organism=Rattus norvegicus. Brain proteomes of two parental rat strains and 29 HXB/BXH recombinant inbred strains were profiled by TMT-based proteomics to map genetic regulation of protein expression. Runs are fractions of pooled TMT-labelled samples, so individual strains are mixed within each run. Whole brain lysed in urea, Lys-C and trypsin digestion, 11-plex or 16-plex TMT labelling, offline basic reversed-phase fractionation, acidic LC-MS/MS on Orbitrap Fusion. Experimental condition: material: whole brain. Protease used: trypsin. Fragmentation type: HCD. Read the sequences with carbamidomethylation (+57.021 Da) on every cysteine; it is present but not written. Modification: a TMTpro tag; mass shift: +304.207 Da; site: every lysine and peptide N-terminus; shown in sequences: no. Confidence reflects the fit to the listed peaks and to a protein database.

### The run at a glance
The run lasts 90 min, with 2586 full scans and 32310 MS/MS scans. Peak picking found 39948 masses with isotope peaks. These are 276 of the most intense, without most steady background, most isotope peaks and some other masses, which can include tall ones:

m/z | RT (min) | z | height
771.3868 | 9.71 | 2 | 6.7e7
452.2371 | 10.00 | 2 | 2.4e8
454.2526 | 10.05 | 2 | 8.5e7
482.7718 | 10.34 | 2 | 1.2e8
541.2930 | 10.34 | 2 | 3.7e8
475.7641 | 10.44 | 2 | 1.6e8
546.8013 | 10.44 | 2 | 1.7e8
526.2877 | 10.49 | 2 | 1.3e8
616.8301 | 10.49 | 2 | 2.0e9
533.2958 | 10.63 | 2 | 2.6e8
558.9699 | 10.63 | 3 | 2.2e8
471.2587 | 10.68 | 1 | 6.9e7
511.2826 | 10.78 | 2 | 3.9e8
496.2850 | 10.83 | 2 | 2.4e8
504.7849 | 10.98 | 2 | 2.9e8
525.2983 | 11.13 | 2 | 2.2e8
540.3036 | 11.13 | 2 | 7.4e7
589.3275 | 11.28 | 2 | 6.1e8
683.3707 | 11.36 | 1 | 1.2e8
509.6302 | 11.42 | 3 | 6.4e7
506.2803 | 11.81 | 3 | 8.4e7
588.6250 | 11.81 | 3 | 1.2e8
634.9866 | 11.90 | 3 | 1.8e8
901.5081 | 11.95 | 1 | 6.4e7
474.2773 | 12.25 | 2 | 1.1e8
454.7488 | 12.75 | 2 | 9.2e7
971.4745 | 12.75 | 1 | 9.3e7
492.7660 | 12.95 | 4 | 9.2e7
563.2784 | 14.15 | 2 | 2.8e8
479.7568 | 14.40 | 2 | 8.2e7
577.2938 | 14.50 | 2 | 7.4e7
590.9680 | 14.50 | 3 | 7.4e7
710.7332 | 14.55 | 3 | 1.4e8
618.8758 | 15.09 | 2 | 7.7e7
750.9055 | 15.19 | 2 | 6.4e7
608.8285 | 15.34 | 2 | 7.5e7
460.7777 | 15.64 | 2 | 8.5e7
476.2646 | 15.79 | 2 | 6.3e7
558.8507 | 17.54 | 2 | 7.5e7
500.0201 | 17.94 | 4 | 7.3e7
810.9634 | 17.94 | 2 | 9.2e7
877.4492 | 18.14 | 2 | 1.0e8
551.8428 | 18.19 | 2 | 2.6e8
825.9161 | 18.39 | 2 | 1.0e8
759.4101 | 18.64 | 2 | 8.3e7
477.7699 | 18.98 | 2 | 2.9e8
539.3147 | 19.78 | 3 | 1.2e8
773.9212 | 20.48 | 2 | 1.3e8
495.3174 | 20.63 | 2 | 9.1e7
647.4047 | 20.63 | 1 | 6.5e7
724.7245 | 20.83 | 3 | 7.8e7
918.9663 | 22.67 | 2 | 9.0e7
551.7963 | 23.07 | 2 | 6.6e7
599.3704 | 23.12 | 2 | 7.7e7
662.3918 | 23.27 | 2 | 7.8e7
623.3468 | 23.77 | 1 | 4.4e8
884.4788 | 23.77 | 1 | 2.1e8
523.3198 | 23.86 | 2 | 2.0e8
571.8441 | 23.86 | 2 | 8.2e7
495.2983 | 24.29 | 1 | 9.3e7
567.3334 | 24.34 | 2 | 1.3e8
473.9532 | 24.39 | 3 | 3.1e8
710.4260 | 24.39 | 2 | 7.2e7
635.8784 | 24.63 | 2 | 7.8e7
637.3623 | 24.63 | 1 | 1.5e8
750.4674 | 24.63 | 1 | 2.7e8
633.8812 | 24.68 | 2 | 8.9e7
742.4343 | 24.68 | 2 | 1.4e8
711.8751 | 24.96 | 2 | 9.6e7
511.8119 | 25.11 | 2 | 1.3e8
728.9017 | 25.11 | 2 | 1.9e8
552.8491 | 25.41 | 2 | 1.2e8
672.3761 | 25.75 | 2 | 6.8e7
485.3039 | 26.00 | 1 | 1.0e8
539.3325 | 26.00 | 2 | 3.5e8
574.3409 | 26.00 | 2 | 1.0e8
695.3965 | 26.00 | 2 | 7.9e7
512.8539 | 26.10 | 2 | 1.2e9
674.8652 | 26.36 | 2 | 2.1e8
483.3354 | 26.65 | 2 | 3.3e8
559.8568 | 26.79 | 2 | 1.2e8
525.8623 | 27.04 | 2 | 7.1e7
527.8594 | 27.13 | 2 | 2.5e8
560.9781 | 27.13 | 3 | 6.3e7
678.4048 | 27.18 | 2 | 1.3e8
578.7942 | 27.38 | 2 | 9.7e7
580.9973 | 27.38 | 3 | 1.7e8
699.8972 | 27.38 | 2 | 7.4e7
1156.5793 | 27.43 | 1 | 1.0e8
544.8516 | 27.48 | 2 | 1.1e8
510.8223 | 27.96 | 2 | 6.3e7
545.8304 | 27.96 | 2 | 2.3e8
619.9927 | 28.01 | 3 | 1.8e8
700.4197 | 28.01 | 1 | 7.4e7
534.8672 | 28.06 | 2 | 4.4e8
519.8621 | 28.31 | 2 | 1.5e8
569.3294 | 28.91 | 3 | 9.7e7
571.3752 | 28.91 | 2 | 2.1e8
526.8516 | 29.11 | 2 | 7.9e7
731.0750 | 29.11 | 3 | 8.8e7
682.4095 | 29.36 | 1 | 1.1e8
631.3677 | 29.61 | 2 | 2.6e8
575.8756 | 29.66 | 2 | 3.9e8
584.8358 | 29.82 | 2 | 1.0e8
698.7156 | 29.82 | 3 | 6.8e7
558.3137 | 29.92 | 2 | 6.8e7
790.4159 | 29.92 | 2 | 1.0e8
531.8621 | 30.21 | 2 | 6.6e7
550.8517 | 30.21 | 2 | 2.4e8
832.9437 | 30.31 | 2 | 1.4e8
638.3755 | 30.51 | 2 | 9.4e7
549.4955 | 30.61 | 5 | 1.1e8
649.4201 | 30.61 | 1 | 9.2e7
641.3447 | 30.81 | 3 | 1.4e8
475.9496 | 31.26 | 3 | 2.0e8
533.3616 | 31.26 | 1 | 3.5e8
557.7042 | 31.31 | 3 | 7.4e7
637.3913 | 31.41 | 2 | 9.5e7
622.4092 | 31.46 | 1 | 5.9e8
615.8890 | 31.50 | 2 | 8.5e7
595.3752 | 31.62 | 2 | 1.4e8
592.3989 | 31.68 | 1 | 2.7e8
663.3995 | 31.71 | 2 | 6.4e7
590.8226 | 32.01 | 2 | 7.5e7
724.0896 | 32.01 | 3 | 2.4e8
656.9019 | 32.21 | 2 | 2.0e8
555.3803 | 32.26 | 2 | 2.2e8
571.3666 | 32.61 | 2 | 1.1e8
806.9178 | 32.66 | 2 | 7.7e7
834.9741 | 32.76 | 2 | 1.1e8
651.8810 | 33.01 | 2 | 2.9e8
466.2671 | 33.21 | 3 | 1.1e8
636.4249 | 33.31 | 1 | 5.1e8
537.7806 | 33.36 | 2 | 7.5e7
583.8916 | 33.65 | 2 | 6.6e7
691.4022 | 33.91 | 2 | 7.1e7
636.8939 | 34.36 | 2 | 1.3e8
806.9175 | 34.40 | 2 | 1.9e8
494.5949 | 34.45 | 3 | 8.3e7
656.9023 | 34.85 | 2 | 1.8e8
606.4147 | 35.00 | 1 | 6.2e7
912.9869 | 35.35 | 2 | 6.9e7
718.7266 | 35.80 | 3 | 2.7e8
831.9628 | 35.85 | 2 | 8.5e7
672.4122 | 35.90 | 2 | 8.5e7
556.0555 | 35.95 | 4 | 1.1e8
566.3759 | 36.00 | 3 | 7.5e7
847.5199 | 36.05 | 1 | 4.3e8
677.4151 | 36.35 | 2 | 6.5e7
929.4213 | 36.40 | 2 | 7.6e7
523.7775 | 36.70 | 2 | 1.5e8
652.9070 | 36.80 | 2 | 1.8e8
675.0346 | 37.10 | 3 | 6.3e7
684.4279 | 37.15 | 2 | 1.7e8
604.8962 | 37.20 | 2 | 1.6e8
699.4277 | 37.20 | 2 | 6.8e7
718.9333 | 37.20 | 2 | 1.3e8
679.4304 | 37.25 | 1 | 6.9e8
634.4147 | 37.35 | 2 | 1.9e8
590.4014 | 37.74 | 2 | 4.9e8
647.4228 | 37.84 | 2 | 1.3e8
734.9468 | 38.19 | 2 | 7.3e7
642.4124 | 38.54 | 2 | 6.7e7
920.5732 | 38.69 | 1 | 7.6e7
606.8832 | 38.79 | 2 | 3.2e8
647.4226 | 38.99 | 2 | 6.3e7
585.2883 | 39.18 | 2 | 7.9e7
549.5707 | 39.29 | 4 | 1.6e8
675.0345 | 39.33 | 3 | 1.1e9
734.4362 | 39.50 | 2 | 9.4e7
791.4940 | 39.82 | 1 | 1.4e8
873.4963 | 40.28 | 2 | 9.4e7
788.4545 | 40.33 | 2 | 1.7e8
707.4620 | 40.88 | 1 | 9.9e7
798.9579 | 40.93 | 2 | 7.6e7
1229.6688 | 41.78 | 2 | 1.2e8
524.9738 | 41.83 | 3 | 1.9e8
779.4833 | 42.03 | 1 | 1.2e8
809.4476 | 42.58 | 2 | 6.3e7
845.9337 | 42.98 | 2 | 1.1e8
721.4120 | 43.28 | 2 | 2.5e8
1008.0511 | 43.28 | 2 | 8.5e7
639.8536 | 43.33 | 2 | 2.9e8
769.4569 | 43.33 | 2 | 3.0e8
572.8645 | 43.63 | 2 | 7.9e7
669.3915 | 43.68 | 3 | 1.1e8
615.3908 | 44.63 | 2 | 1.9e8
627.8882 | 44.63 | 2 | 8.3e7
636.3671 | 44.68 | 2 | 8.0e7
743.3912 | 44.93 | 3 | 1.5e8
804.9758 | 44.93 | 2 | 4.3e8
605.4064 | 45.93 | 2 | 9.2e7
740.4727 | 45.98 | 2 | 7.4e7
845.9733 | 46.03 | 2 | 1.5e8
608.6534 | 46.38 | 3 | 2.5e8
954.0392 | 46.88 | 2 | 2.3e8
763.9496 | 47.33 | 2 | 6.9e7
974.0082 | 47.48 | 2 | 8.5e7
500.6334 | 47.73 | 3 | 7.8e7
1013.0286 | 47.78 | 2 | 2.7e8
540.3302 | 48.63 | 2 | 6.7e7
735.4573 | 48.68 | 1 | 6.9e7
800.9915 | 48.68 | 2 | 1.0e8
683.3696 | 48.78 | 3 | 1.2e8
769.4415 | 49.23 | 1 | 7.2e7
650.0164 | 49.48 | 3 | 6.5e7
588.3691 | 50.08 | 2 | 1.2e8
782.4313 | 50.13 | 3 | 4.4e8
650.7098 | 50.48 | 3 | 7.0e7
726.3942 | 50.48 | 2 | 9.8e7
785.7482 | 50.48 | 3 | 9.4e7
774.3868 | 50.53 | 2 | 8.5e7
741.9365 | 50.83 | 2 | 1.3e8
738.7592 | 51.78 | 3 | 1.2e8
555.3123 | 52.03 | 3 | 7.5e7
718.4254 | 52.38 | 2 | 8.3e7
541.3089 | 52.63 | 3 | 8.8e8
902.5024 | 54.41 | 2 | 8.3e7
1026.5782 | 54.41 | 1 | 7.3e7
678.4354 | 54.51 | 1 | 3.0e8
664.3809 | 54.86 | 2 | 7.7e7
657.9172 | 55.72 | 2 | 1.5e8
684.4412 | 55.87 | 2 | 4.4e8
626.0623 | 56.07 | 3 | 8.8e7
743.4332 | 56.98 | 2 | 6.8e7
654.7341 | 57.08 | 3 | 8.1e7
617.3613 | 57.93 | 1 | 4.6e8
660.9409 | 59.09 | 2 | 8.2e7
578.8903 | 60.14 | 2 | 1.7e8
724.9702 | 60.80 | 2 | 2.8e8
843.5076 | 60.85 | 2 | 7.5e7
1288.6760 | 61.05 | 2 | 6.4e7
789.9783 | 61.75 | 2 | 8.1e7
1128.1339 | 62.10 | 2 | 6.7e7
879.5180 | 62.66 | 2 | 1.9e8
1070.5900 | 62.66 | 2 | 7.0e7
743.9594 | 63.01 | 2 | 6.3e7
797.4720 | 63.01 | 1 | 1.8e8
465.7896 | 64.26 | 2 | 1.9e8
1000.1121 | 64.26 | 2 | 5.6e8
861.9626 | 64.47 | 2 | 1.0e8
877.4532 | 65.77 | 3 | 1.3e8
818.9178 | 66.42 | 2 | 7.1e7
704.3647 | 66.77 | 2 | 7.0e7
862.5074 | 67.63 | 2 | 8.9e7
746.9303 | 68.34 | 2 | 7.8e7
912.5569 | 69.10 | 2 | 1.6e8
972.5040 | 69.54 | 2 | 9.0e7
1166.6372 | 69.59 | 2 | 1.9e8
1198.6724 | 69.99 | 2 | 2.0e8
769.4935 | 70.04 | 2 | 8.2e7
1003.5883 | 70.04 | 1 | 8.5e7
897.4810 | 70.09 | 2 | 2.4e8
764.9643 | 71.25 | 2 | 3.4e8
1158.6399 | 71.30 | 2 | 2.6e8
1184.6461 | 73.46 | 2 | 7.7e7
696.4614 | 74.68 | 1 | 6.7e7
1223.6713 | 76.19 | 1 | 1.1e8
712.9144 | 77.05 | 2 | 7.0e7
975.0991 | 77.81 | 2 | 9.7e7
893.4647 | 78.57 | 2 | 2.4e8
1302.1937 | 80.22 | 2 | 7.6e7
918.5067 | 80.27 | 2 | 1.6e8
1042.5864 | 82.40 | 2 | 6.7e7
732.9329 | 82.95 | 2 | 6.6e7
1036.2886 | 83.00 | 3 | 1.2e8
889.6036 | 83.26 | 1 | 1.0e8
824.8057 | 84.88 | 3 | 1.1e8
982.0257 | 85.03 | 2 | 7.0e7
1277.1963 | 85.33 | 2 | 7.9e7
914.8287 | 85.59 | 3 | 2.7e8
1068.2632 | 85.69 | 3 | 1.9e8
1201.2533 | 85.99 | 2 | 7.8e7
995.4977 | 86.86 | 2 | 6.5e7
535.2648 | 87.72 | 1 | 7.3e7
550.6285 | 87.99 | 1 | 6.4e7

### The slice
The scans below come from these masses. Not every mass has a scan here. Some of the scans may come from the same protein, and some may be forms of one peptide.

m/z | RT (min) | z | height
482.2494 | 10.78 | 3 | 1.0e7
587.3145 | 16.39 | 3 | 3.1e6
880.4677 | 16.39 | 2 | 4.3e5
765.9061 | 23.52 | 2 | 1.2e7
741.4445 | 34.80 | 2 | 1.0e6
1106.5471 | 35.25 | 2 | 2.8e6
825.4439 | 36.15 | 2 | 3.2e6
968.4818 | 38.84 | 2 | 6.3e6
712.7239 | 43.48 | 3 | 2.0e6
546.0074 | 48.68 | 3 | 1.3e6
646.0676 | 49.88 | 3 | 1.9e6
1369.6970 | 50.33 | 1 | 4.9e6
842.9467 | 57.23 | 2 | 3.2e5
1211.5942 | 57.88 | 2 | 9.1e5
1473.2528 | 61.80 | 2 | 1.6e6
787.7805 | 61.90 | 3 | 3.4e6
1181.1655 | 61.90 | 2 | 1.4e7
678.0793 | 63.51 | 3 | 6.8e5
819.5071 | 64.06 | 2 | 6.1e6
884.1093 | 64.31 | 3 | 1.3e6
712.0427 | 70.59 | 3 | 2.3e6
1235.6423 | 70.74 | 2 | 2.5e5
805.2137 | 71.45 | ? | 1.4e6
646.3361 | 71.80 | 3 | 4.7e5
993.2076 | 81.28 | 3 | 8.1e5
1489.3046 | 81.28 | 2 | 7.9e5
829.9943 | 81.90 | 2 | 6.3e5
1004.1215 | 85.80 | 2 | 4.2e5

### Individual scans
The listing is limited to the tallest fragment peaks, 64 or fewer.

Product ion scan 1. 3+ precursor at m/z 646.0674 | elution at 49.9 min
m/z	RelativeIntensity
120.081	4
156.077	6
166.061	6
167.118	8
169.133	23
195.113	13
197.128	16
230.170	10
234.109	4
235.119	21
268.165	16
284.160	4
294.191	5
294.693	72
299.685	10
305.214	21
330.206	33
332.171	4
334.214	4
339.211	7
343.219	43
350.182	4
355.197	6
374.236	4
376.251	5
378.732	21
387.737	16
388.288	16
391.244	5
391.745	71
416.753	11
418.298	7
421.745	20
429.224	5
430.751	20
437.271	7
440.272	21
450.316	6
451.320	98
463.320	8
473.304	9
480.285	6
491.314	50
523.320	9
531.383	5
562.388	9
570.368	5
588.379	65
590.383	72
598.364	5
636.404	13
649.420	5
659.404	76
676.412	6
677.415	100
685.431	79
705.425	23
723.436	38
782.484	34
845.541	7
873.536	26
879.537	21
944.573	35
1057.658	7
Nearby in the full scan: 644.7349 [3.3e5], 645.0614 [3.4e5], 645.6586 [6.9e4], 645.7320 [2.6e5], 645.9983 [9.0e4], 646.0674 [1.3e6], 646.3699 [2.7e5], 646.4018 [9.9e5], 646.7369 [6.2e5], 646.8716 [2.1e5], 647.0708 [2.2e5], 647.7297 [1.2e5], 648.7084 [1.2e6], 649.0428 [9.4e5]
Assignment: SVVSPVALPPPHK 0.99
Protein: Sorbin and SH3 domain containing 1 (Sorbs1, A0ABK0LDC1)
Labelled peaks: 677.415 (b4), 451.320 (y1), 685.431 (y3), 659.404 (b4-18), 294.693 (y2^2), 590.383 (b3), 391.745 (y4^2), 588.379 (y2), 491.314 (b2), 343.219 (y3^2), 723.436 (y11^2), 944.573 (b7), 782.484 (y4), 873.536 (b6), 169.133 (int(PV-28)), 235.119 (int(PH)), 879.537 (y5), 305.214 (cleaved tag), 440.272 (y5^2), 197.128 (int(PV)), 268.165 (int(PVA)), 195.113 (int(PP)), 562.388 (a3), 473.304 (b2-18), 167.118 (int(PP-28)), 463.320 (a2), 845.541 (a6), 1057.658 (b8), 355.197 (int(SPVA)), 429.224 (int(PPPH)), 649.420 (a4), 570.368 (y2-18), 284.160 (int(VSP)), 332.171 (int(PPH))

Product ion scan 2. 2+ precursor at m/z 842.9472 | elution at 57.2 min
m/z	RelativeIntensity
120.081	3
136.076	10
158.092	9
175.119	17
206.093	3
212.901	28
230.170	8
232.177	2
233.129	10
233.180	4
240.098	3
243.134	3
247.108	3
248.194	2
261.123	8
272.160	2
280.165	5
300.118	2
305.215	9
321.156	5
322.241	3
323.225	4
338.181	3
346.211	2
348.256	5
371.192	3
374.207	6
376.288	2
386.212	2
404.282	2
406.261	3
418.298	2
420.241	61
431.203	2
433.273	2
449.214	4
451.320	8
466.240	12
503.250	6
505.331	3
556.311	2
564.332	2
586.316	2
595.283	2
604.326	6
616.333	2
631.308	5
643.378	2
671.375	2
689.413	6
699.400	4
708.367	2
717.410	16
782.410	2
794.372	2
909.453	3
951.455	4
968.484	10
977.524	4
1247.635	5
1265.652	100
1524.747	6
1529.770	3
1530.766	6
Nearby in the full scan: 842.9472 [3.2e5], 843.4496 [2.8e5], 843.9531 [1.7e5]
Assignment: DPSLPYLEQYR 0.99
Protein: TBC1 domain family member 9B (Tbc1d9b, F1LRL4)
Labelled peaks: 1265.652 (y10), 420.241 (b1), 175.119 (y1), 717.410 (b4), 466.240 (y3), 968.484 (y7), 136.076 (imm. Y), 233.129 (int(PY-28)), 158.092 (y1-17), 305.215 (cleaved tag), 261.123 (int(PY)), 604.326 (b3), 503.250 (int(PYLE)), 689.413 (a4), 374.207 (int(LPY)), 1247.635 (y10-18), 631.308 (int(PYLEQ)), 321.156 (y2-17), 951.455 (y7-17), 449.214 (y3-17), 699.400 (b4-18), 977.524 (b6), 338.181 (y2), 243.134 (int(LE)), 371.192 (int(LEQ)), 794.372 (int(PYLEQY)), 586.316 (b3-18), 671.375 (int(PSLPYL)), 595.283 (y4), 708.367 (y5)

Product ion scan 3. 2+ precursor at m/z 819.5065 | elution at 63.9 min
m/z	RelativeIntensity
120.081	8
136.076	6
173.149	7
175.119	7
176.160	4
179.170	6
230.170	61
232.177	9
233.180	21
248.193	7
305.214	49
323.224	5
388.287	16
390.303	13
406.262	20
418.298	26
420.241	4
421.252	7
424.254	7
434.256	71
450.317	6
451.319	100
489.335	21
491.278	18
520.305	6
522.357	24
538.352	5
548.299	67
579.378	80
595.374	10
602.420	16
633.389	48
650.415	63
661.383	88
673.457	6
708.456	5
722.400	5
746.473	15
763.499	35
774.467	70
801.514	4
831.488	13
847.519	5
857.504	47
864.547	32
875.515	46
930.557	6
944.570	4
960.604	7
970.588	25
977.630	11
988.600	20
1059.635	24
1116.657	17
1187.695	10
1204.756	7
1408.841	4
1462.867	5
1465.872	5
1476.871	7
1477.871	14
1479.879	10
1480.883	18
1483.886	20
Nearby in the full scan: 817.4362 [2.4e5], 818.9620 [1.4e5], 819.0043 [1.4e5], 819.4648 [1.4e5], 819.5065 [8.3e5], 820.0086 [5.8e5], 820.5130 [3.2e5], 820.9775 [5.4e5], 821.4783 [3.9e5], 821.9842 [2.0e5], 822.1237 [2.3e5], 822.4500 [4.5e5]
Assignment: EGGLLTLAGAK 0.99
Protein: Dihydropteridine reductase (Qdpr, P11348)
Labelled peaks: 451.319 (y1), 661.383 (b4), 579.378 (y3), 434.256 (b1), 774.467 (b5), 548.299 (b3), 650.415 (y4), 305.214 (cleaved tag), 633.389 (y4-17), 857.504 (b6-18), 875.515 (b6), 763.499 (y5), 864.547 (y6), 970.588 (b7-18), 1059.635 (b8), 522.357 (y2), 406.262 (a1), 988.600 (b7), 491.278 (b2), 1116.657 (b9), 746.473 (y5-17), 977.630 (y7), 1187.695 (b10), 1204.756 (y10), 960.604 (y7-17), 520.305 (a3), 847.519 (y6-17)

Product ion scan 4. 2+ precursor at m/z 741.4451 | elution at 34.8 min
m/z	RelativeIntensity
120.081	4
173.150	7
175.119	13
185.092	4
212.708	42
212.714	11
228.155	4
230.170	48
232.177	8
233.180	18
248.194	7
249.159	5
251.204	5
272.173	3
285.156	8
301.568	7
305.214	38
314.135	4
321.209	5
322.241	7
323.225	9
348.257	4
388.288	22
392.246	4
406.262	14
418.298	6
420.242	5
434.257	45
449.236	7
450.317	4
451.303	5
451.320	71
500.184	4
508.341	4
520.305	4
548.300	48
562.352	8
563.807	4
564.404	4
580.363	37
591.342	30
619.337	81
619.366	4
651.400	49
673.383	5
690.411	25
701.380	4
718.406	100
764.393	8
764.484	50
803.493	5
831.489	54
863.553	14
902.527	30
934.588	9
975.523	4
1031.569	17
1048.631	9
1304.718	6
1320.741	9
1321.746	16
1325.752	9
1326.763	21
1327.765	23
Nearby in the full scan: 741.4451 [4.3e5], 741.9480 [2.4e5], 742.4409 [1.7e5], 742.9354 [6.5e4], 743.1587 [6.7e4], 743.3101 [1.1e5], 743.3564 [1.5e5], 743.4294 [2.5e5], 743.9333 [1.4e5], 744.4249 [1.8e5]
Assignment: ENAVLAEK 0.99
Protein: Sulfhydryl oxidase 1 (Qsox1, Q6IUU3)
Labelled peaks: 718.406 (b4), 619.337 (b3), 451.320 (y1), 831.489 (b5), 764.484 (y4), 651.400 (y3), 548.300 (b2), 434.257 (b1), 305.214 (cleaved tag), 580.363 (y2), 591.342 (a3), 902.527 (b6), 690.411 (a4), 1031.569 (b7), 863.553 (y5), 406.262 (a1), 1048.631 (y7), 934.588 (y6), 562.352 (y2-18), 285.156 (int(NAV)), 803.493 (a5), 520.305 (a2), 701.380 (b4-17)

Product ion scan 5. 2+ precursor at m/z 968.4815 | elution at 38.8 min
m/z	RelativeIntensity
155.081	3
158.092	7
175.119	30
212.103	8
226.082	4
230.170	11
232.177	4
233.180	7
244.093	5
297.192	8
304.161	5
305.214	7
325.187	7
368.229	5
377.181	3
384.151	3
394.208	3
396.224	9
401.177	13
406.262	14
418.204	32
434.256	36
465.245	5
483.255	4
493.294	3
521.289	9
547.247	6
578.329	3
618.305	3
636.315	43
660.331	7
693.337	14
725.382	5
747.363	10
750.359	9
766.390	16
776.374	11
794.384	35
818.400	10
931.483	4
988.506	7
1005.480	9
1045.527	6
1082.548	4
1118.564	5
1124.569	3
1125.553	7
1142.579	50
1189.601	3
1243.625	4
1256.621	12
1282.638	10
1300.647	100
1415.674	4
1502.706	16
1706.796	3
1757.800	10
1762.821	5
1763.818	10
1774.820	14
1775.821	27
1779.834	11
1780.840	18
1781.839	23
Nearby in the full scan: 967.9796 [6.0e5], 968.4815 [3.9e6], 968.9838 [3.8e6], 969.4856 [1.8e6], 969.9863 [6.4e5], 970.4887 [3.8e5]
Assignment: ESDGTPGGLASLENER 0.99
Protein: Sorbin and SH3 domain containing 1 (Sorbs1, A0ABK0LDC1)
Labelled peaks: 1300.647 (y13), 1142.579 (y11), 636.315 (b3), 434.256 (b1), 794.384 (b5), 418.204 (y3), 175.119 (y1), 766.390 (a5), 1502.706 (y15), 406.262 (a1), 693.337 (b4), 401.177 (y3-17), 776.374 (b5-18), 747.363 (y6), 1282.638 (y13-18), 818.400 (y7), 521.289 (b2), 1005.480 (b8), 396.224 (int(PGGLA)), 212.103 (int(PGG)), 305.214 (cleaved tag), 1125.553 (y11-17), 325.187 (int(PGGL)), 158.092 (y1-17), 988.506 (y9), 660.331 (y5), 547.247 (y4), 1045.527 (y10), 304.161 (y2), 244.093 (int(EN)), 1118.564 (b9), 931.483 (y8), 1415.674 (y14), 226.082 (int(EN-18)), 1243.625 (y12), 483.255 (int(PGGLAS)), 1124.569 (y11-18), 1189.601 (b10), 155.081 (int(PG)), 618.305 (b3-18), 493.294 (a2)

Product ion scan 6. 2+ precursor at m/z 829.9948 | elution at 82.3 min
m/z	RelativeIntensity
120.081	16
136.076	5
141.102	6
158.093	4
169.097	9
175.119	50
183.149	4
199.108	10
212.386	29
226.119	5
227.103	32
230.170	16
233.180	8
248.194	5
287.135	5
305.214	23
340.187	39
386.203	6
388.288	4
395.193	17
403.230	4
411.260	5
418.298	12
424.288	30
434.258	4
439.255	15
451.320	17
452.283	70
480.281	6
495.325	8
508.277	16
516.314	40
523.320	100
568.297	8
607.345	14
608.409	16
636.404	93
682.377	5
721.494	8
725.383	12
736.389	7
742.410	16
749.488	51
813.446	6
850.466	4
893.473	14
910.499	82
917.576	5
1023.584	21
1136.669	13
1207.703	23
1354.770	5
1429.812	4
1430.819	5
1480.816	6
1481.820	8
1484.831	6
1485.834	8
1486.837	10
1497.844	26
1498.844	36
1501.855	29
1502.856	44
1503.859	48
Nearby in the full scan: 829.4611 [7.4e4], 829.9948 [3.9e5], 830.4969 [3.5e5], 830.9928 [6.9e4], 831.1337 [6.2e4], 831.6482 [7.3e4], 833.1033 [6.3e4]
Assignment: FALIPAPELVER 0.99
Protein: Kelch-like family member 14 (Klhl14, A0ABK0LZ67)
Labelled peaks: 523.320 (b2), 636.404 (b3), 910.499 (y8), 452.283 (b1), 749.488 (b4), 175.119 (y1), 516.314 (y4), 340.187 (int(PEL)), 227.103 (int(PE)), 424.288 (a1), 1207.703 (y11), 305.214 (cleaved tag), 1023.584 (y9), 395.193 (int(PAPE)), 508.277 (int(PAPEL)), 742.410 (y6), 120.081 (imm. F), 608.409 (a3), 439.255 (int(PELV)), 607.345 (int(PAPELV)), 893.473 (y8-17), 1136.669 (y10), 725.383 (y6-17), 199.108 (int(PE-28)), 169.097 (int(PA)), 721.494 (a4), 568.297 (int(PELVE)), 495.325 (a2), 141.102 (int(PA-28)), 386.203 (y3-17), 813.446 (y7), 287.135 (y2-17), 917.576 (b6), 158.093 (y1-17), 403.230 (y3)

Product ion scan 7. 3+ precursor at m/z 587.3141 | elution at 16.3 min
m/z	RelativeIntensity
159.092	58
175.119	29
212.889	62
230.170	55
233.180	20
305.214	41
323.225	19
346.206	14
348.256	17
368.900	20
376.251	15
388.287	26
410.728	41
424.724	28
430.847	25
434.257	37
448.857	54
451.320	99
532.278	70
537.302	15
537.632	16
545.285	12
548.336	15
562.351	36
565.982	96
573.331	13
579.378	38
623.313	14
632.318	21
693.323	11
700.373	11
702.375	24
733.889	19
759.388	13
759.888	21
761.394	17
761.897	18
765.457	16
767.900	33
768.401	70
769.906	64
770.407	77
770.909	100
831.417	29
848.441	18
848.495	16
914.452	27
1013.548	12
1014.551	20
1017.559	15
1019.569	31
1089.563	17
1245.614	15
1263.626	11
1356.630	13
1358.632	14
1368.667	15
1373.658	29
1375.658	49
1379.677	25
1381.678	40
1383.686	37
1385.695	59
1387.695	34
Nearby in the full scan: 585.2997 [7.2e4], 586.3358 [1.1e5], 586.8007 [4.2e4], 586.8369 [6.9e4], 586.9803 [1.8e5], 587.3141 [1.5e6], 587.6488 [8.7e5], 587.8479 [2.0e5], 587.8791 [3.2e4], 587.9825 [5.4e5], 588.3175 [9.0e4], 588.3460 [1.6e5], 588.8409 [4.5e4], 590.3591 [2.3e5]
Assignment: EREEM[Oxidation]WQK 0.99
Protein: Serine/threonine-protein phosphatase 2A 56 kDa regulatory subunit (Ppp2r5d, A0A8I6A6K6)
Labelled peaks: 451.320 (y1), 565.982 (precursor-64^3), 159.092 (imm. W), 305.214 (cleaved tag), 579.378 (y2), 434.257 (b1), 562.351 (y2-17), 831.417 (b4-17), 424.724 (b4^2), 702.375 (b3-17), 848.441 (b4), 848.495 (y4-64), 765.457 (y3), 1245.614 (b7-64), 573.331 (b2-17)

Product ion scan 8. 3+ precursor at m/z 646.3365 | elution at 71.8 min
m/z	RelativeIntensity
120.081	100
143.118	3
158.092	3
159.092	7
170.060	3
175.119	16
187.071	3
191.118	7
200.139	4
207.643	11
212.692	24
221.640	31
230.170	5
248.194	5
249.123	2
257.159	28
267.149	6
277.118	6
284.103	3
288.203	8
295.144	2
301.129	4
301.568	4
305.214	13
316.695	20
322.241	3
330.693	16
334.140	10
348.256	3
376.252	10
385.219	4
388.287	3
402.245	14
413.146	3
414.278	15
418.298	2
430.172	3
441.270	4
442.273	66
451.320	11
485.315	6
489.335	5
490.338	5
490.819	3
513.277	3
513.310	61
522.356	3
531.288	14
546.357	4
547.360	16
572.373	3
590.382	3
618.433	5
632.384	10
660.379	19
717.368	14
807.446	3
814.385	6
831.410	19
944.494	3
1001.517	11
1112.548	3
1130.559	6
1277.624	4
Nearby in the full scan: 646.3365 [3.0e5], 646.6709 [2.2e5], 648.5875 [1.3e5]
Assignment: HAFFEGLNWENIR 0.99
Protein: Serine/threonine-protein kinase MRCK beta (Cdc42bpb, Q7TT49)
Labelled peaks: 120.081 (imm. F), 442.273 (b1), 513.310 (b2), 221.640 (b1^2), 257.159 (b2^2), 831.410 (y6), 660.379 (b3), 175.119 (y1), 330.693 (b3^2), 414.278 (a1), 717.368 (y5), 402.245 (y3), 531.288 (y4), 305.214 (cleaved tag), 1001.517 (y8), 334.140 (int(FEG)), 632.384 (a3), 288.203 (y2), 159.092 (imm. W), 814.385 (y6-17), 277.118 (int(FE)), 1130.559 (y9), 267.149 (int(FF-28)), 485.315 (a2), 385.219 (y3-17), 1277.624 (y10), 301.129 (int(NW)), 430.172 (int(NWE)), 158.092 (y1-17), 1112.548 (y9-18), 944.494 (y7), 187.071 (int(EG)), 807.446 (b4), 513.277 (y4-18), 249.123 (int(FE-28)), 295.144 (int(FF))

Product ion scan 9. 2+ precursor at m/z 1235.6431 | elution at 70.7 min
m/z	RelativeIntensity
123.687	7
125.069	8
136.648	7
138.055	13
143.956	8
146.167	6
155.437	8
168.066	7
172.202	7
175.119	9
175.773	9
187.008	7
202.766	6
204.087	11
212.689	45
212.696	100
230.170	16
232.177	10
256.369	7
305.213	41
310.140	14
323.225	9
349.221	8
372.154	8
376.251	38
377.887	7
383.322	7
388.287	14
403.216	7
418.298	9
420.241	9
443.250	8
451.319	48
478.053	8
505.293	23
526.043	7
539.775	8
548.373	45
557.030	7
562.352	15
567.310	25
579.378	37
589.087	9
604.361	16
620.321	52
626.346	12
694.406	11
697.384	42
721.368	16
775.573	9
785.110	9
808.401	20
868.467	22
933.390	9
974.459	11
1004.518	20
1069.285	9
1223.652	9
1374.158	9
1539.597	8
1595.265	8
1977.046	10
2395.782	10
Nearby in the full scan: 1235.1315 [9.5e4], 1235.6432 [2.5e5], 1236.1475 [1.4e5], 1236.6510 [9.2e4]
Assignment: AEDTSPVIGELWSSDQK 0.90
Protein: Ankyrin repeat and LEM domain-containing protein 2 (Ankle2, Q7TP65)
Labelled peaks: 620.321 (b3), 451.319 (y1), 305.213 (cleaved tag), 376.251 (b1), 579.378 (y2), 505.293 (b2), 868.467 (y5), 808.401 (b5), 1004.518 (b7), 721.368 (b4), 562.352 (y2-17), 694.406 (y3)

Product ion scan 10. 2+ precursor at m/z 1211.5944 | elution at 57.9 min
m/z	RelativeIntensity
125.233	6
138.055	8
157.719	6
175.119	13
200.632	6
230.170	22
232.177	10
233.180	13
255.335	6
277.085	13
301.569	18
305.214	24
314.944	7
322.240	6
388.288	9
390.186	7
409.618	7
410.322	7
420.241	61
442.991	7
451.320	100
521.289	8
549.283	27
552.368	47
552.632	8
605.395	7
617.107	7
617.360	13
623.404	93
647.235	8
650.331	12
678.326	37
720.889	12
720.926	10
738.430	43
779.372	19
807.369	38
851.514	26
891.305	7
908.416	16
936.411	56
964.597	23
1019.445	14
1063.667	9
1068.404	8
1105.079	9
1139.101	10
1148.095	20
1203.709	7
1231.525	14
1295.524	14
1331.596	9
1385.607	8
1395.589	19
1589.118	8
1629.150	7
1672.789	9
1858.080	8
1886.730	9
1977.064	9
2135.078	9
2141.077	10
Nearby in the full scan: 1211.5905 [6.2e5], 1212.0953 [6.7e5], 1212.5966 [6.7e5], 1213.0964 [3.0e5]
Assignment: DEEEEM[Oxidation]M[Oxidation]EVLLDATK 0.99
Protein: Tenascin-R (Tnr, Q05546)
Labelled peaks: 451.320 (y1), 623.404 (y3), 420.241 (b1), 936.411 (b5), 552.368 (y2), 738.430 (y4), 807.369 (b4), 678.326 (b3), 549.283 (b2), 851.514 (y5), 305.214 (cleaved tag), 964.597 (y6), 779.372 (a4), 908.416 (a5), 1295.524 (b8-64), 1019.445 (b6-64), 277.085 (int(EM[Oxidation])), 650.331 (a3), 1063.667 (y7), 521.289 (a2), 605.395 (y3-18)

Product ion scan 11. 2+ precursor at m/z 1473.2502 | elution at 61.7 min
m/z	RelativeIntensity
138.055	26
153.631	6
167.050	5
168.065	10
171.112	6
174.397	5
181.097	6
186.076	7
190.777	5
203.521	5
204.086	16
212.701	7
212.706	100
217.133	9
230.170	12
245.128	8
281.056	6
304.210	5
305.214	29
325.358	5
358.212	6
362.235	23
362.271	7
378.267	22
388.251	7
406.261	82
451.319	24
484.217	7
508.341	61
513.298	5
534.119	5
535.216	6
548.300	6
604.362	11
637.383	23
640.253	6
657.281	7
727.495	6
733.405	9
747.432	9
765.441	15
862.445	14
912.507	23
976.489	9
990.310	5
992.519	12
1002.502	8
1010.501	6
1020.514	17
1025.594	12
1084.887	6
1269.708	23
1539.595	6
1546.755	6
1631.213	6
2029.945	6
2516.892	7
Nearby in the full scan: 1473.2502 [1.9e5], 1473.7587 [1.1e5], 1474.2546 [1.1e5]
Assignment: TPTEEGTPTSEQNPFLFQEGK 0.99
Protein: Ankyrin 2 (Ank2, F1M5N3)
Labelled peaks: 406.261 (b1), 508.341 (y2), 305.214 (cleaved tag), 451.319 (y1), 637.383 (y3), 912.507 (y5), 1269.708 (y8), 378.267 (a1), 1020.514 (b7), 765.441 (y4), 862.445 (b5), 992.519 (a7), 1025.594 (y6), 604.362 (b3), 733.405 (b4), 747.432 (y4-18), 217.133 (int(PF-28)), 245.128 (int(PF)), 1002.502 (b7-18), 657.281 (int(PTSEQN)), 358.212 (int(PFL))

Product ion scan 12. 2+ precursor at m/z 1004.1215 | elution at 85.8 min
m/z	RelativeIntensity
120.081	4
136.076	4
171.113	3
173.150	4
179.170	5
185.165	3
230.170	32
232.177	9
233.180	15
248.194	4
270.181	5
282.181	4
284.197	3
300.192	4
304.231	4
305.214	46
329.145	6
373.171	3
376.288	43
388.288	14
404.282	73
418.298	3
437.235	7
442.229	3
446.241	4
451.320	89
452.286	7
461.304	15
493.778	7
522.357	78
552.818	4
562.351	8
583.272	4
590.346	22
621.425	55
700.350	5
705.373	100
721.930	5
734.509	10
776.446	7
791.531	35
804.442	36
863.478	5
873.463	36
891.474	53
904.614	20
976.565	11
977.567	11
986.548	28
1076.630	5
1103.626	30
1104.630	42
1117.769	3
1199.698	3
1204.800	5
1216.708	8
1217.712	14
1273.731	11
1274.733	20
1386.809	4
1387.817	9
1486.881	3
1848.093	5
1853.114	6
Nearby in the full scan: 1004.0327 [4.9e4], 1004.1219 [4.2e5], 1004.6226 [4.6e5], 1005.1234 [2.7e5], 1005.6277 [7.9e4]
Assignment: VGEDVSLVLGIVAK 0.99
Protein: NLR family member X1 (Nlrx1, Q5FVQ8)
Labelled peaks: 705.373 (b4), 451.320 (y1), 522.357 (y2), 404.282 (b1), 621.425 (y3), 891.474 (b6), 305.214 (cleaved tag), 376.288 (a1), 804.442 (b5), 873.463 (b6-18), 791.531 (y5), 1103.626 (b8), 986.548 (b7-18), 590.346 (b3), 904.614 (y6), 461.304 (b2), 1273.731 (b10), 734.509 (y4), 562.351 (a3), 1216.708 (b9), 776.446 (a5), 270.181 (int(VLG)), 863.478 (a6), 300.192 (int(VSL)), 1386.809 (b11), 282.181 (int(VSL-18)), 171.113 (int(LG)), 284.197 (int(LGI))

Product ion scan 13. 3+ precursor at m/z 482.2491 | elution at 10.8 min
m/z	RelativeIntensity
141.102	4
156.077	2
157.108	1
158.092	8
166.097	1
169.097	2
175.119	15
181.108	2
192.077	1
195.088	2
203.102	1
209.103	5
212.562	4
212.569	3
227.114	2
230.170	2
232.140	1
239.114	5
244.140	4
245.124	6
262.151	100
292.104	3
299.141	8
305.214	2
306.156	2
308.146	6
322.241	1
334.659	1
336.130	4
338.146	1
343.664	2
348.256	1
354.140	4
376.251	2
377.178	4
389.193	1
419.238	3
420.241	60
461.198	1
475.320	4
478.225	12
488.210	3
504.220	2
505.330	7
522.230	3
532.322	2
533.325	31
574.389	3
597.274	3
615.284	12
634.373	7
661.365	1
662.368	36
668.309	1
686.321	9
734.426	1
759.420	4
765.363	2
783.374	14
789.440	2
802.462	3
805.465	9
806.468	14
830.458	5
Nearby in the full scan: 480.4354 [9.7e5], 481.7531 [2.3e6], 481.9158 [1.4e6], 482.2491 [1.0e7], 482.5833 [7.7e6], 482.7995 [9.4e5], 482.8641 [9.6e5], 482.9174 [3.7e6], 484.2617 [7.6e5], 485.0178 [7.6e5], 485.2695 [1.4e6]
Assignment: DLEPAHTDSR 0.99
Protein: Splicing factor, arginine/serine-rich 14 (Predicted) (Sugp2, A6KA71)
Labelled peaks: 262.151 (y2), 420.241 (b1), 662.368 (b3), 533.325 (b2), 175.119 (y1), 783.374 (y7), 478.225 (y4), 615.284 (y5), 686.321 (y6), 299.141 (y5-18^2), 158.092 (y1-17), 634.373 (a3), 505.330 (a2), 245.124 (y2-17), 308.146 (y5^2), 209.103 (int(AH)), 239.114 (int(HT)), 830.458 (b5), 141.102 (int(PA-28)), 377.178 (y3), 336.130 (int(HTD-18)), 354.140 (int(HTD)), 244.140 (y2-18), 759.420 (b4), 597.274 (y5-18), 522.230 (int(PAHTD)), 802.462 (a5), 305.214 (cleaved tag), 765.363 (y7-18), 306.156 (int(PAH)), 169.097 (int(PA)), 343.664 (y6^2), 181.108 (int(AH-28)), 157.108 (y1-18), 461.198 (y4-17), 334.659 (y6-18^2), 668.309 (y6-18)

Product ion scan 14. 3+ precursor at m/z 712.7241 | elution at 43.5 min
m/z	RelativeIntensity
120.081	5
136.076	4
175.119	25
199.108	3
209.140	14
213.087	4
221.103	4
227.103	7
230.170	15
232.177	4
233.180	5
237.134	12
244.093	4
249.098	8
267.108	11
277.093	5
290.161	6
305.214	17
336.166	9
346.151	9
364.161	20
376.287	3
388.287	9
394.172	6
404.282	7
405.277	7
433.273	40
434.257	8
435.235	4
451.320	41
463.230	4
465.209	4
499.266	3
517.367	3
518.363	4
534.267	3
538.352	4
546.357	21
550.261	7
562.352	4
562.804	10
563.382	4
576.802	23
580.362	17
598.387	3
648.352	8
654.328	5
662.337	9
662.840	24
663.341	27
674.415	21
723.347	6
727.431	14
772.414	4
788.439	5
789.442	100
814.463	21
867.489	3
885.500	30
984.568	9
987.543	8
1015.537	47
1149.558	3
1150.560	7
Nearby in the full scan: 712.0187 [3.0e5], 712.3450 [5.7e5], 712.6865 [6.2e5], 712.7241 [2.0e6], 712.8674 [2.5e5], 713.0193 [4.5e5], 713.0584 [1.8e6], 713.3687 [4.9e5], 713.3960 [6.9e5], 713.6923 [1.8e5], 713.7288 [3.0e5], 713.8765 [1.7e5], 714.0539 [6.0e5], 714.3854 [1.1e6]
Assignment: QLQDPEHVASFEK 0.99
Protein: Ectopic P-granules 5 autophagy tethering factor (Epg5, A0A0G2JZ84)
Labelled peaks: 789.442 (b4), 1015.537 (b6), 451.320 (y1), 433.273 (b1), 885.500 (y5), 576.802 (b7^2), 674.415 (b3), 814.463 (y4), 546.357 (b2), 364.161 (int(PEH)), 305.214 (cleaved tag), 580.362 (y2), 727.431 (y3), 209.140 (int(HV-28)), 237.134 (int(HV)), 267.108 (int(EH)), 346.151 (int(PEH-18)), 984.568 (y6), 987.543 (a6), 249.098 (int(EH-18)), 227.103 (int(PE)), 405.277 (a1), 120.081 (imm. F), 562.352 (y2-18), 463.230 (int(PEHV)), 772.414 (b4-17), 518.363 (a2), 244.093 (int(QD)), 213.087 (int(DP)), 867.489 (y5-18), 199.108 (int(PE-28)), 534.267 (int(PEHVA))

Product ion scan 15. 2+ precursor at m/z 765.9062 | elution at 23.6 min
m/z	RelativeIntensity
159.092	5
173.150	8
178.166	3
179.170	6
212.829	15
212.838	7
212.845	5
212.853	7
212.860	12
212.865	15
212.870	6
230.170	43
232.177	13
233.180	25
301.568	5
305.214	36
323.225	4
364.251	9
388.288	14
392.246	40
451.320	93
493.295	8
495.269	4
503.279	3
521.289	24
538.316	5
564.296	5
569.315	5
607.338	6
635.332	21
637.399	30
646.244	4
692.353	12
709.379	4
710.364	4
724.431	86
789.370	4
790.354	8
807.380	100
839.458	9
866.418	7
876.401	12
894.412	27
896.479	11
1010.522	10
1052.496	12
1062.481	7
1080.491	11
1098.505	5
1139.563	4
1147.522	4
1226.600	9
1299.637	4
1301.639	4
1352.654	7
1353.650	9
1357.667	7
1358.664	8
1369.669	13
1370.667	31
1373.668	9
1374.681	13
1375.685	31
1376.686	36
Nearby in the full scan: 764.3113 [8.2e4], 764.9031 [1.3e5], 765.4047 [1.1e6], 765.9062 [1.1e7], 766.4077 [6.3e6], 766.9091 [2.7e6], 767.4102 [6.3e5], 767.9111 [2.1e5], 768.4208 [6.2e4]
Assignment: SENGDSWK 0.99
Protein: Ankyrin 2 (Ank2, F1M5N3)
Labelled peaks: 807.380 (b5), 451.320 (y1), 724.431 (y3), 392.246 (b1), 305.214 (cleaved tag), 637.399 (y2), 894.412 (b6), 521.289 (b2), 635.332 (b3), 1052.496 (a7), 876.401 (b6-18), 692.353 (b4), 1080.491 (b7), 896.479 (y5), 1010.522 (y6), 364.251 (a1), 839.458 (y4), 493.295 (a2), 790.354 (b5-17), 1062.481 (b7-18), 866.418 (a6), 607.338 (a3), 159.092 (imm. W), 789.370 (b5-18), 1139.563 (y7), 503.279 (b2-18)

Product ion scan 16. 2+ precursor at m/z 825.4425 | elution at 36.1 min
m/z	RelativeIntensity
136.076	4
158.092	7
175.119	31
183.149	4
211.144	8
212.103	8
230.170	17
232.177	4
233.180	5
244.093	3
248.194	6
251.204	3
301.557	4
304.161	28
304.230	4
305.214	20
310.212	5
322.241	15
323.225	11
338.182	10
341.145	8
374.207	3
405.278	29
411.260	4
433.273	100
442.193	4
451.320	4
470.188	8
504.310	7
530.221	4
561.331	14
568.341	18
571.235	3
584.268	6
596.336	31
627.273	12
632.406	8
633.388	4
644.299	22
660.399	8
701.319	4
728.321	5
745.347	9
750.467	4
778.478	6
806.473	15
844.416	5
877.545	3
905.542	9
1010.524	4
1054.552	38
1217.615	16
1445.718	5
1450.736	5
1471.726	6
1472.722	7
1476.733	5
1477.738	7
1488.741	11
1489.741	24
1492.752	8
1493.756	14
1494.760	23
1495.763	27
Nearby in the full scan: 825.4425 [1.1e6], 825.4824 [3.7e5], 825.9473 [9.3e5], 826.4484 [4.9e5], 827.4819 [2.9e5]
Assignment: QYPLVTPNEER 0.99
Protein: Coatomer subunit beta' (Copb2, O35142)
Labelled peaks: 433.273 (b1), 1054.552 (y9), 175.119 (y1), 596.336 (b2), 405.278 (a1), 304.161 (y2), 644.299 (y5), 305.214 (cleaved tag), 568.341 (a2), 1217.615 (y10), 806.473 (b4), 627.273 (y5-17), 745.347 (y6), 905.542 (b5), 341.145 (int(PNE)), 211.144 (int(PL)), 212.103 (int(PN)), 470.188 (int(PNEE)), 158.092 (y1-17), 778.478 (a4), 844.416 (y7), 728.321 (y6-17), 310.212 (int(PLV)), 183.149 (int(PL-28)), 136.076 (imm. Y), 530.221 (y4-17), 442.193 (int(TPNE)), 411.260 (int(PLVT)), 877.545 (a5), 374.207 (int(YPL)), 244.093 (int(NE))

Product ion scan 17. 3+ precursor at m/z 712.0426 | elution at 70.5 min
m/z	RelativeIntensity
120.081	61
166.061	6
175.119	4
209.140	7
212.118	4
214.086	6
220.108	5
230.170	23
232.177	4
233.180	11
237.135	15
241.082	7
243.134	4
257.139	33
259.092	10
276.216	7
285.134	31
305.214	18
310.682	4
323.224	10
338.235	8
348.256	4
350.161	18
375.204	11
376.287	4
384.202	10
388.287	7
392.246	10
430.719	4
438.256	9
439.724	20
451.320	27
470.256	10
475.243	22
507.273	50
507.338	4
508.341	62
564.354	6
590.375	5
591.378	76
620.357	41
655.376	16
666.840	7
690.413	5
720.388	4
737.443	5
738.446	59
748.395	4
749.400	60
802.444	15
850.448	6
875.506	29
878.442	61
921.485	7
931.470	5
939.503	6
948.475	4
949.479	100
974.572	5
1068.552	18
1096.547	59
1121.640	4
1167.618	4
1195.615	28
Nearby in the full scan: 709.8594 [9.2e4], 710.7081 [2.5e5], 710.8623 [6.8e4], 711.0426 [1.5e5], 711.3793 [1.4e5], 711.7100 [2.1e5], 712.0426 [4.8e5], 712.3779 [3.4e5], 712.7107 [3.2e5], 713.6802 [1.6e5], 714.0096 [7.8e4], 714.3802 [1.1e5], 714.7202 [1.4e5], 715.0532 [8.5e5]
Assignment: SDLEEAFVHFM[Oxidation]GK 0.99
Protein: ADP-dependent glucokinase (Adpgk, G3V784)
Labelled peaks: 949.479 (b6), 591.378 (y3-64), 508.341 (y2), 120.081 (imm. F), 878.442 (b5), 749.400 (b4), 738.446 (y4-64), 1096.547 (b7), 507.273 (b2), 620.357 (b3), 257.139 (int(HF-28)), 285.134 (int(HF)), 875.506 (y5-64), 1195.615 (b8), 451.320 (y1), 305.214 (cleaved tag), 1068.552 (a7), 655.376 (y3), 802.444 (y4), 237.135 (int(VH)), 384.202 (int(FVH)), 259.092 (int(EE)), 470.256 (y5^2), 392.246 (b1), 438.256 (y5-64^2), 241.082 (int(EE-18)), 666.840 (b9^2), 921.485 (a6), 209.140 (int(VH-28)), 850.448 (a5), 939.503 (y5), 974.572 (y6-64), 931.470 (b6-18), 1167.618 (a8), 243.134 (int(LE)), 1121.640 (y7-64)

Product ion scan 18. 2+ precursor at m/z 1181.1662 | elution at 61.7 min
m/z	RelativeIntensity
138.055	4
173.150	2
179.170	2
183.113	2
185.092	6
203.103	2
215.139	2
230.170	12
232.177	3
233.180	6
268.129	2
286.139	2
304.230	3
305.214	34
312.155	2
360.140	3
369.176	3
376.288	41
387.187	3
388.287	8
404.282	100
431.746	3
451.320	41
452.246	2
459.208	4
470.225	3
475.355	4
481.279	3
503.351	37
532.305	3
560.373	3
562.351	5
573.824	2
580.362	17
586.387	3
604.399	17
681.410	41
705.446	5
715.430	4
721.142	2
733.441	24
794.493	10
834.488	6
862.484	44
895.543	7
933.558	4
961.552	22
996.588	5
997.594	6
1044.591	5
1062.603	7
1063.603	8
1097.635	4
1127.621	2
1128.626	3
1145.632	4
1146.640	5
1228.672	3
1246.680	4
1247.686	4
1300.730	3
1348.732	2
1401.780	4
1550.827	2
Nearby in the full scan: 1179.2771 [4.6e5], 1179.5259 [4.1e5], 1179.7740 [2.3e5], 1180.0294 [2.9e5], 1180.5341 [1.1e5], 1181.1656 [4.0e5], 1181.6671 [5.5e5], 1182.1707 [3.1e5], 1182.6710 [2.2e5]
Assignment: VVTEEVTTTTTTITEK 0.99
Protein: Ankyrin 2 (Ank2, F1M5N3)
Labelled peaks: 404.282 (b1), 862.484 (b5), 681.410 (y3), 451.320 (y1), 376.288 (a1), 503.351 (b2), 305.214 (cleaved tag), 733.441 (b4), 961.552 (b6), 580.362 (y2), 604.399 (b3), 794.493 (y4), 1063.603 (b7 13C), 1062.603 (b7), 895.543 (y5), 997.594 (y6 13C), 185.092 (int(TT-18)), 834.488 (a5), 996.588 (y6), 1044.591 (b7-18), 1146.640 (b8-18 13C), 562.351 (y2-18), 705.446 (a4), 1247.686 (b9-18 13C), 1145.632 (b8-18), 475.355 (a2), 459.208 (int(VTEE)), 715.430 (b4-18), 933.558 (a6), 1097.635 (y7), 1246.680 (b9-18), 586.387 (b3-18), 360.140 (int(TEE)), 203.103 (int(TT)), 215.139 (int(TI))

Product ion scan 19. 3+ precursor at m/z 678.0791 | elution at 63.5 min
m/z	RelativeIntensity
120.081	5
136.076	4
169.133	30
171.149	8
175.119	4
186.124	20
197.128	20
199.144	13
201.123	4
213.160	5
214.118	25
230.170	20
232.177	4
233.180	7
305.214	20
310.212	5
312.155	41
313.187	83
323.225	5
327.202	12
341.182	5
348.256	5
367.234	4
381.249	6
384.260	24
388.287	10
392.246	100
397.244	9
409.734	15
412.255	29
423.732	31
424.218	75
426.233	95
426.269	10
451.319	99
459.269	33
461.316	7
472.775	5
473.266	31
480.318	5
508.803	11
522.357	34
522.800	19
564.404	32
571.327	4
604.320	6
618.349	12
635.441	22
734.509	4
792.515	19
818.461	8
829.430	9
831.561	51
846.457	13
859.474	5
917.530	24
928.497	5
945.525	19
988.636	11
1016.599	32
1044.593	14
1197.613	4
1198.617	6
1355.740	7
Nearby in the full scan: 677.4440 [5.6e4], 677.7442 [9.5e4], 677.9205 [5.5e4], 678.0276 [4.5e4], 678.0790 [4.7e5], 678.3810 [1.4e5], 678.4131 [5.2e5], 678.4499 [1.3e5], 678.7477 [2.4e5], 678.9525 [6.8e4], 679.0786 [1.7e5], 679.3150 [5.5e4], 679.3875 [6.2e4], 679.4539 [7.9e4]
Assignment: RCPGAVVPVDLLK 0.99
Protein: Family with sequence similarity 120 member C (Fam120c, A0A8I6A052)
Labelled peaks: 451.319 (y1), 312.155 (int(PVD)), 564.404 (y2), 1016.599 (a7), 473.266 (b6^2), 423.732 (b5^2), 917.530 (a6), 305.214 (cleaved tag), 945.525 (b6), 792.515 (y4), 522.800 (b7^2), 1044.593 (b7), 846.457 (b5), 327.202 (int(GAVV)), 988.636 (y6), 829.430 (b5-17), 818.461 (a5), 461.316 (b1), 1355.740 (b10), 604.320 (b2-17), 928.497 (b6-17), 367.234 (int(AVVP)), 571.327 (b8^2)

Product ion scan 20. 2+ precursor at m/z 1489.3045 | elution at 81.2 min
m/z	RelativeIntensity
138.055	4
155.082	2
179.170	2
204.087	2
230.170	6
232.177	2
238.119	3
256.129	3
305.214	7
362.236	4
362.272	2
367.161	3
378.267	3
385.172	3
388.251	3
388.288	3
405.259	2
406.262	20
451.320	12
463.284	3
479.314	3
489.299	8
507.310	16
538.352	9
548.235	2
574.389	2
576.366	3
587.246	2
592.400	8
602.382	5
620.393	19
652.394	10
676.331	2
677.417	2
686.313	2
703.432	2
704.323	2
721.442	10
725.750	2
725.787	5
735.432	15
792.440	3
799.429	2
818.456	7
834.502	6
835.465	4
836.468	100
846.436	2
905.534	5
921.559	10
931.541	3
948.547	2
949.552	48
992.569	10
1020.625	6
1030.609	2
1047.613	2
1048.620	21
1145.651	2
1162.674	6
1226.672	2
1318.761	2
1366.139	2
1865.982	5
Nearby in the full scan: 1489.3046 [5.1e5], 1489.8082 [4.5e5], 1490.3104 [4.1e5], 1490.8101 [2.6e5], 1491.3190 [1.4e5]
Assignment: TTLTDLVPGTEYGVGISAVM[Oxidation]NSK 0.99
Protein: Tenascin-R (Tnr, Q05546)
Labelled peaks: 836.468 (b5), 949.552 (b6), 1048.620 (b7), 406.262 (b1), 620.393 (b3), 507.310 (b2), 735.432 (y4-64), 451.320 (y1), 992.569 (y7-64), 721.442 (b4), 652.394 (y3), 921.559 (a6), 538.352 (y2), 592.400 (a3), 489.299 (b2-18), 818.456 (b5-18), 305.214 (cleaved tag), 1020.625 (a7), 834.502 (y5-64), 1162.674 (y9-64), 905.534 (y6-64), 1865.982 (y16-64), 602.382 (b3-18), 238.119 (int(PGT-18)), 378.267 (a1), 385.172 (int(PGTE)), 256.129 (int(PGT)), 931.541 (b6-18), 479.314 (a2), 155.082 (int(PG)), 799.429 (y4), 1226.672 (y9), 548.235 (int(PGTEY)), 703.432 (b4-18), 1318.761 (y11-64), 1030.609 (b7-18)

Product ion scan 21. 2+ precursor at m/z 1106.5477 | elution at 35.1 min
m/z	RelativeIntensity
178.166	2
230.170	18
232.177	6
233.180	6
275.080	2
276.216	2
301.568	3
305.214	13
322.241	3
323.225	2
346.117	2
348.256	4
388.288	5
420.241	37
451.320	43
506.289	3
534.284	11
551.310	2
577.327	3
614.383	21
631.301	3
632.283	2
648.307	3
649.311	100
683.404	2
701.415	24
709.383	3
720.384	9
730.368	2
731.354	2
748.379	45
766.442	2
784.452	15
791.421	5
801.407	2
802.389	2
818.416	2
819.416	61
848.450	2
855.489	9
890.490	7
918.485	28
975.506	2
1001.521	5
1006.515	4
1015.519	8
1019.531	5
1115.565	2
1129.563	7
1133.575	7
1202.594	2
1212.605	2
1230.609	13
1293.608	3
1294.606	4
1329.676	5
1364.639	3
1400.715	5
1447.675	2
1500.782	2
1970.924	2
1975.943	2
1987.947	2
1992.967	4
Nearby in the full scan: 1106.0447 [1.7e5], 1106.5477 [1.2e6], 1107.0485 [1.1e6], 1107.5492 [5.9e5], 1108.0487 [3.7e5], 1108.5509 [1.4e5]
Assignment: DNDVAVTNCAM[Oxidation]SYK 0.99
Protein: Tenascin-R (Tnr, Q05546)
Labelled peaks: 649.311 (b3), 819.416 (b5), 748.379 (b4), 451.320 (y1), 420.241 (b1), 918.485 (b6), 701.415 (y3), 614.383 (y2), 784.452 (y4-64), 305.214 (cleaved tag), 1230.609 (y8-64), 534.284 (b2), 720.384 (a4), 855.489 (y5-64), 1015.519 (y6-64), 1129.563 (y7-64), 1133.575 (b8), 890.490 (a6), 791.421 (a5), 1329.676 (y9-64), 1001.521 (b7-18), 1019.531 (b7), 1400.715 (y10-64), 1294.606 (y8), 506.289 (a2), 1293.608 (b9), 1364.639 (b10), 631.301 (b3-18), 1447.675 (y10-17), 683.404 (y3-18), 802.389 (b5-17), 275.080 (int(NC)), 848.450 (y4), 1115.565 (b8-18), 801.407 (b5-18), 730.368 (b4-18), 632.283 (b3-17), 731.354 (b4-17), 346.117 (int(NCA))

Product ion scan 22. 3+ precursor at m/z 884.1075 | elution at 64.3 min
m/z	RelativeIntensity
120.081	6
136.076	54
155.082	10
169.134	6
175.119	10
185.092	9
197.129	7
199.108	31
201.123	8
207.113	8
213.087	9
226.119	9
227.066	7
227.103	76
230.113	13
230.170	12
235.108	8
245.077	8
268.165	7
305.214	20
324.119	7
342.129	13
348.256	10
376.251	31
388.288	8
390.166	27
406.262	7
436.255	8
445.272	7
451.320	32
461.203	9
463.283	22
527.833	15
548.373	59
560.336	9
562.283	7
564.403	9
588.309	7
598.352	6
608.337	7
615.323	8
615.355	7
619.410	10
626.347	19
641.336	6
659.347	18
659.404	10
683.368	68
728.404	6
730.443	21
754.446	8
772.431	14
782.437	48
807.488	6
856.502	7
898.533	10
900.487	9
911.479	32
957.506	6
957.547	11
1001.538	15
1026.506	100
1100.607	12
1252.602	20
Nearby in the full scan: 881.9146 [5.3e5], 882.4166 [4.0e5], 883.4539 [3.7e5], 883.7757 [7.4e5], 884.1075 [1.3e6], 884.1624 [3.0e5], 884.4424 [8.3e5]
Assignment: ASYGVEDPEYAVTQLAQTTM[Oxidation]R 0.90
Protein: Stomatin-like protein 2, mitochondrial (Stoml2, Q4FZT0)
Labelled peaks: 1026.506 (b7), 683.368 (b4), 136.076 (imm. Y), 782.437 (b5), 911.479 (b6), 376.251 (b1), 390.166 (int(PEY)), 463.283 (b2), 305.214 (cleaved tag), 1252.602 (b9), 626.347 (b3), 659.347 (y6-64), 1001.538 (y9-64), 772.431 (y7-64), 342.129 (int(EDP)), 1100.607 (y10-64), 175.119 (y1), 348.256 (a1), 461.203 (int(PEYA)), 900.487 (y8-64), 754.446 (a5), 588.309 (y5-64), 608.337 (b3-18), 324.119 (int(EDP-18)), 445.272 (b2-18), 598.352 (a3)

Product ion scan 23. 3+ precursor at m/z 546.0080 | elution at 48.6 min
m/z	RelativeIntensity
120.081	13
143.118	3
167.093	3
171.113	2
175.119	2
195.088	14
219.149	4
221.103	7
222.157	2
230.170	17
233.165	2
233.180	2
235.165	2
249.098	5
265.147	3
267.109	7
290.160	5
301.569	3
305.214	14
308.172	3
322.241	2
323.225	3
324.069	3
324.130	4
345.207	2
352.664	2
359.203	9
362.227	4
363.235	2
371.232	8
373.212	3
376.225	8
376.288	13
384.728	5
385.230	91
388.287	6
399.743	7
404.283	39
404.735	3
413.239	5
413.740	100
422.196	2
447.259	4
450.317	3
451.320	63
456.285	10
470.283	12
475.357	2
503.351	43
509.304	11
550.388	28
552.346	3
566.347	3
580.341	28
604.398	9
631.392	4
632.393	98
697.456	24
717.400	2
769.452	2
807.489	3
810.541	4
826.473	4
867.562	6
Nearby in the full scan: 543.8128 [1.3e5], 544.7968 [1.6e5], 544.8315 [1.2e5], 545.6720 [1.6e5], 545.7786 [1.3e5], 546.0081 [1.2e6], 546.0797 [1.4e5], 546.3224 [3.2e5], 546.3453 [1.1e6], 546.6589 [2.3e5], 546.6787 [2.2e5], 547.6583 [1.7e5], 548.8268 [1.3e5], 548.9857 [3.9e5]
Assignment: VVEHGLFVK 0.99
Protein: Ubiquitin carboxyl-terminal hydrolase 4 (Usp4, B2GUZ1)
Labelled peaks: 413.740 (b5^2), 632.393 (b3), 385.230 (b4^2), 451.320 (y1), 503.351 (b2), 404.283 (b1), 550.388 (y2), 697.456 (y3), 305.214 (cleaved tag), 195.088 (int(HG)), 376.288 (a1), 120.081 (imm. F), 470.283 (b6^2), 604.398 (a3), 376.225 (b4-18^2), 267.109 (int(EH)), 867.562 (y5), 249.098 (int(EH-18)), 810.541 (y4), 826.473 (b5), 324.130 (int(EHG)), 143.118 (int(GL-28)), 308.172 (int(HGL)), 167.093 (int(HG-28)), 404.735 (b5-18^2), 475.357 (a2), 769.452 (b4), 171.113 (int(GL))

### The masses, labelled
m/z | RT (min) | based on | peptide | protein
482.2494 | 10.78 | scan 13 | DLEPAHTDSR | Sugp2
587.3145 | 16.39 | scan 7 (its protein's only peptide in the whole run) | EREEM[Oxidation]WQK | Ppp2r5d (rests on one peptide)
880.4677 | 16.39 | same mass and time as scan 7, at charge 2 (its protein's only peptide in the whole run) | EREEM[Oxidation]WQK | Ppp2r5d (rests on one peptide)
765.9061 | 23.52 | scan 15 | SENGDSWK | Ank2
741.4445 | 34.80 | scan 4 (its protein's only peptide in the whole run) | ENAVLAEK | Qsox1 (rests on one peptide)
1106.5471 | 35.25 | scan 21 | DNDVAVTNCAM[Oxidation]SYK | Tnr
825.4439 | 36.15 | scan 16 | QYPLVTPNEER | Copb2
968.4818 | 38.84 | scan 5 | ESDGTPGGLASLENER | Sorbs1
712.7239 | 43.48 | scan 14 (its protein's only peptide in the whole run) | QLQDPEHVASFEK | Epg5 (rests on one peptide)
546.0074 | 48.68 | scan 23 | VVEHGLFVK | Usp4
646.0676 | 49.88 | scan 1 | SVVSPVALPPPHK | Sorbs1
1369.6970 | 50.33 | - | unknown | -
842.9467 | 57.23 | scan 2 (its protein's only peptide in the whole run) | DPSLPYLEQYR | Tbc1d9b (rests on one peptide)
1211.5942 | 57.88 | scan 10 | DEEEEM[Oxidation]M[Oxidation]EVLLDATK | Tnr
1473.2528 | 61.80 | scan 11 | TPTEEGTPTSEQNPFLFQEGK | Ank2
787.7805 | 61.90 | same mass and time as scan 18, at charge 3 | VVTEEVTTTTTTITEK | Ank2
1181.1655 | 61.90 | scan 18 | VVTEEVTTTTTTITEK | Ank2
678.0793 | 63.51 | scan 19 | RCPGAVVPVDLLK | Fam120c
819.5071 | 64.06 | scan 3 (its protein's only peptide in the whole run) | EGGLLTLAGAK | Qdpr (rests on one peptide)
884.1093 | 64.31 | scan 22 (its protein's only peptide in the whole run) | ASYGVEDPEYAVTQLAQTTM[Oxidation]R | Stoml2 (rests on one peptide)
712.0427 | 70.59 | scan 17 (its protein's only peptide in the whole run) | SDLEEAFVHFM[Oxidation]GK | Adpgk (rests on one peptide)
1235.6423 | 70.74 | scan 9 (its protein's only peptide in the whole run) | AEDTSPVIGELWSSDQK | Ankle2 (rests on one peptide)
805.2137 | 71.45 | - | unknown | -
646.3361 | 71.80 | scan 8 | HAFFEGLNWENIR | Cdc42bpb
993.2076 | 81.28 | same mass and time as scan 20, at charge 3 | TTLTDLVPGTEYGVGISAVM[Oxidation]NSK | Tnr
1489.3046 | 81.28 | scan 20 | TTLTDLVPGTEYGVGISAVM[Oxidation]NSK | Tnr
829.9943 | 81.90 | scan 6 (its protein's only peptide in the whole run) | FALIPAPELVER | Klhl14 (rests on one peptide)
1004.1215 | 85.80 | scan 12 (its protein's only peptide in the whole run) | VGEDVSLVLGIVAK | Nlrx1 (rests on one peptide)

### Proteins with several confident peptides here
- Scans 1 and 5: 2 peptides of Sorbin and SH3 domain containing 1 (Sorbs1, A0ABK0LDC1). These scans cover residues 493-508 and 1366-1378 of its 1623 residues.
- Scans 10, 20 and 21: 3 peptides of Tenascin-R (Tnr, Q05546). These scans cover residues 650-672, 811-825 and 1280-1293 of its 1356 residues.
- Scans 11, 15 and 18: 3 peptides of Ankyrin 2 (Ank2, F1M5N3). These scans cover residues 811-826, 1062-1069 and 3046-3066 of its 4017 residues.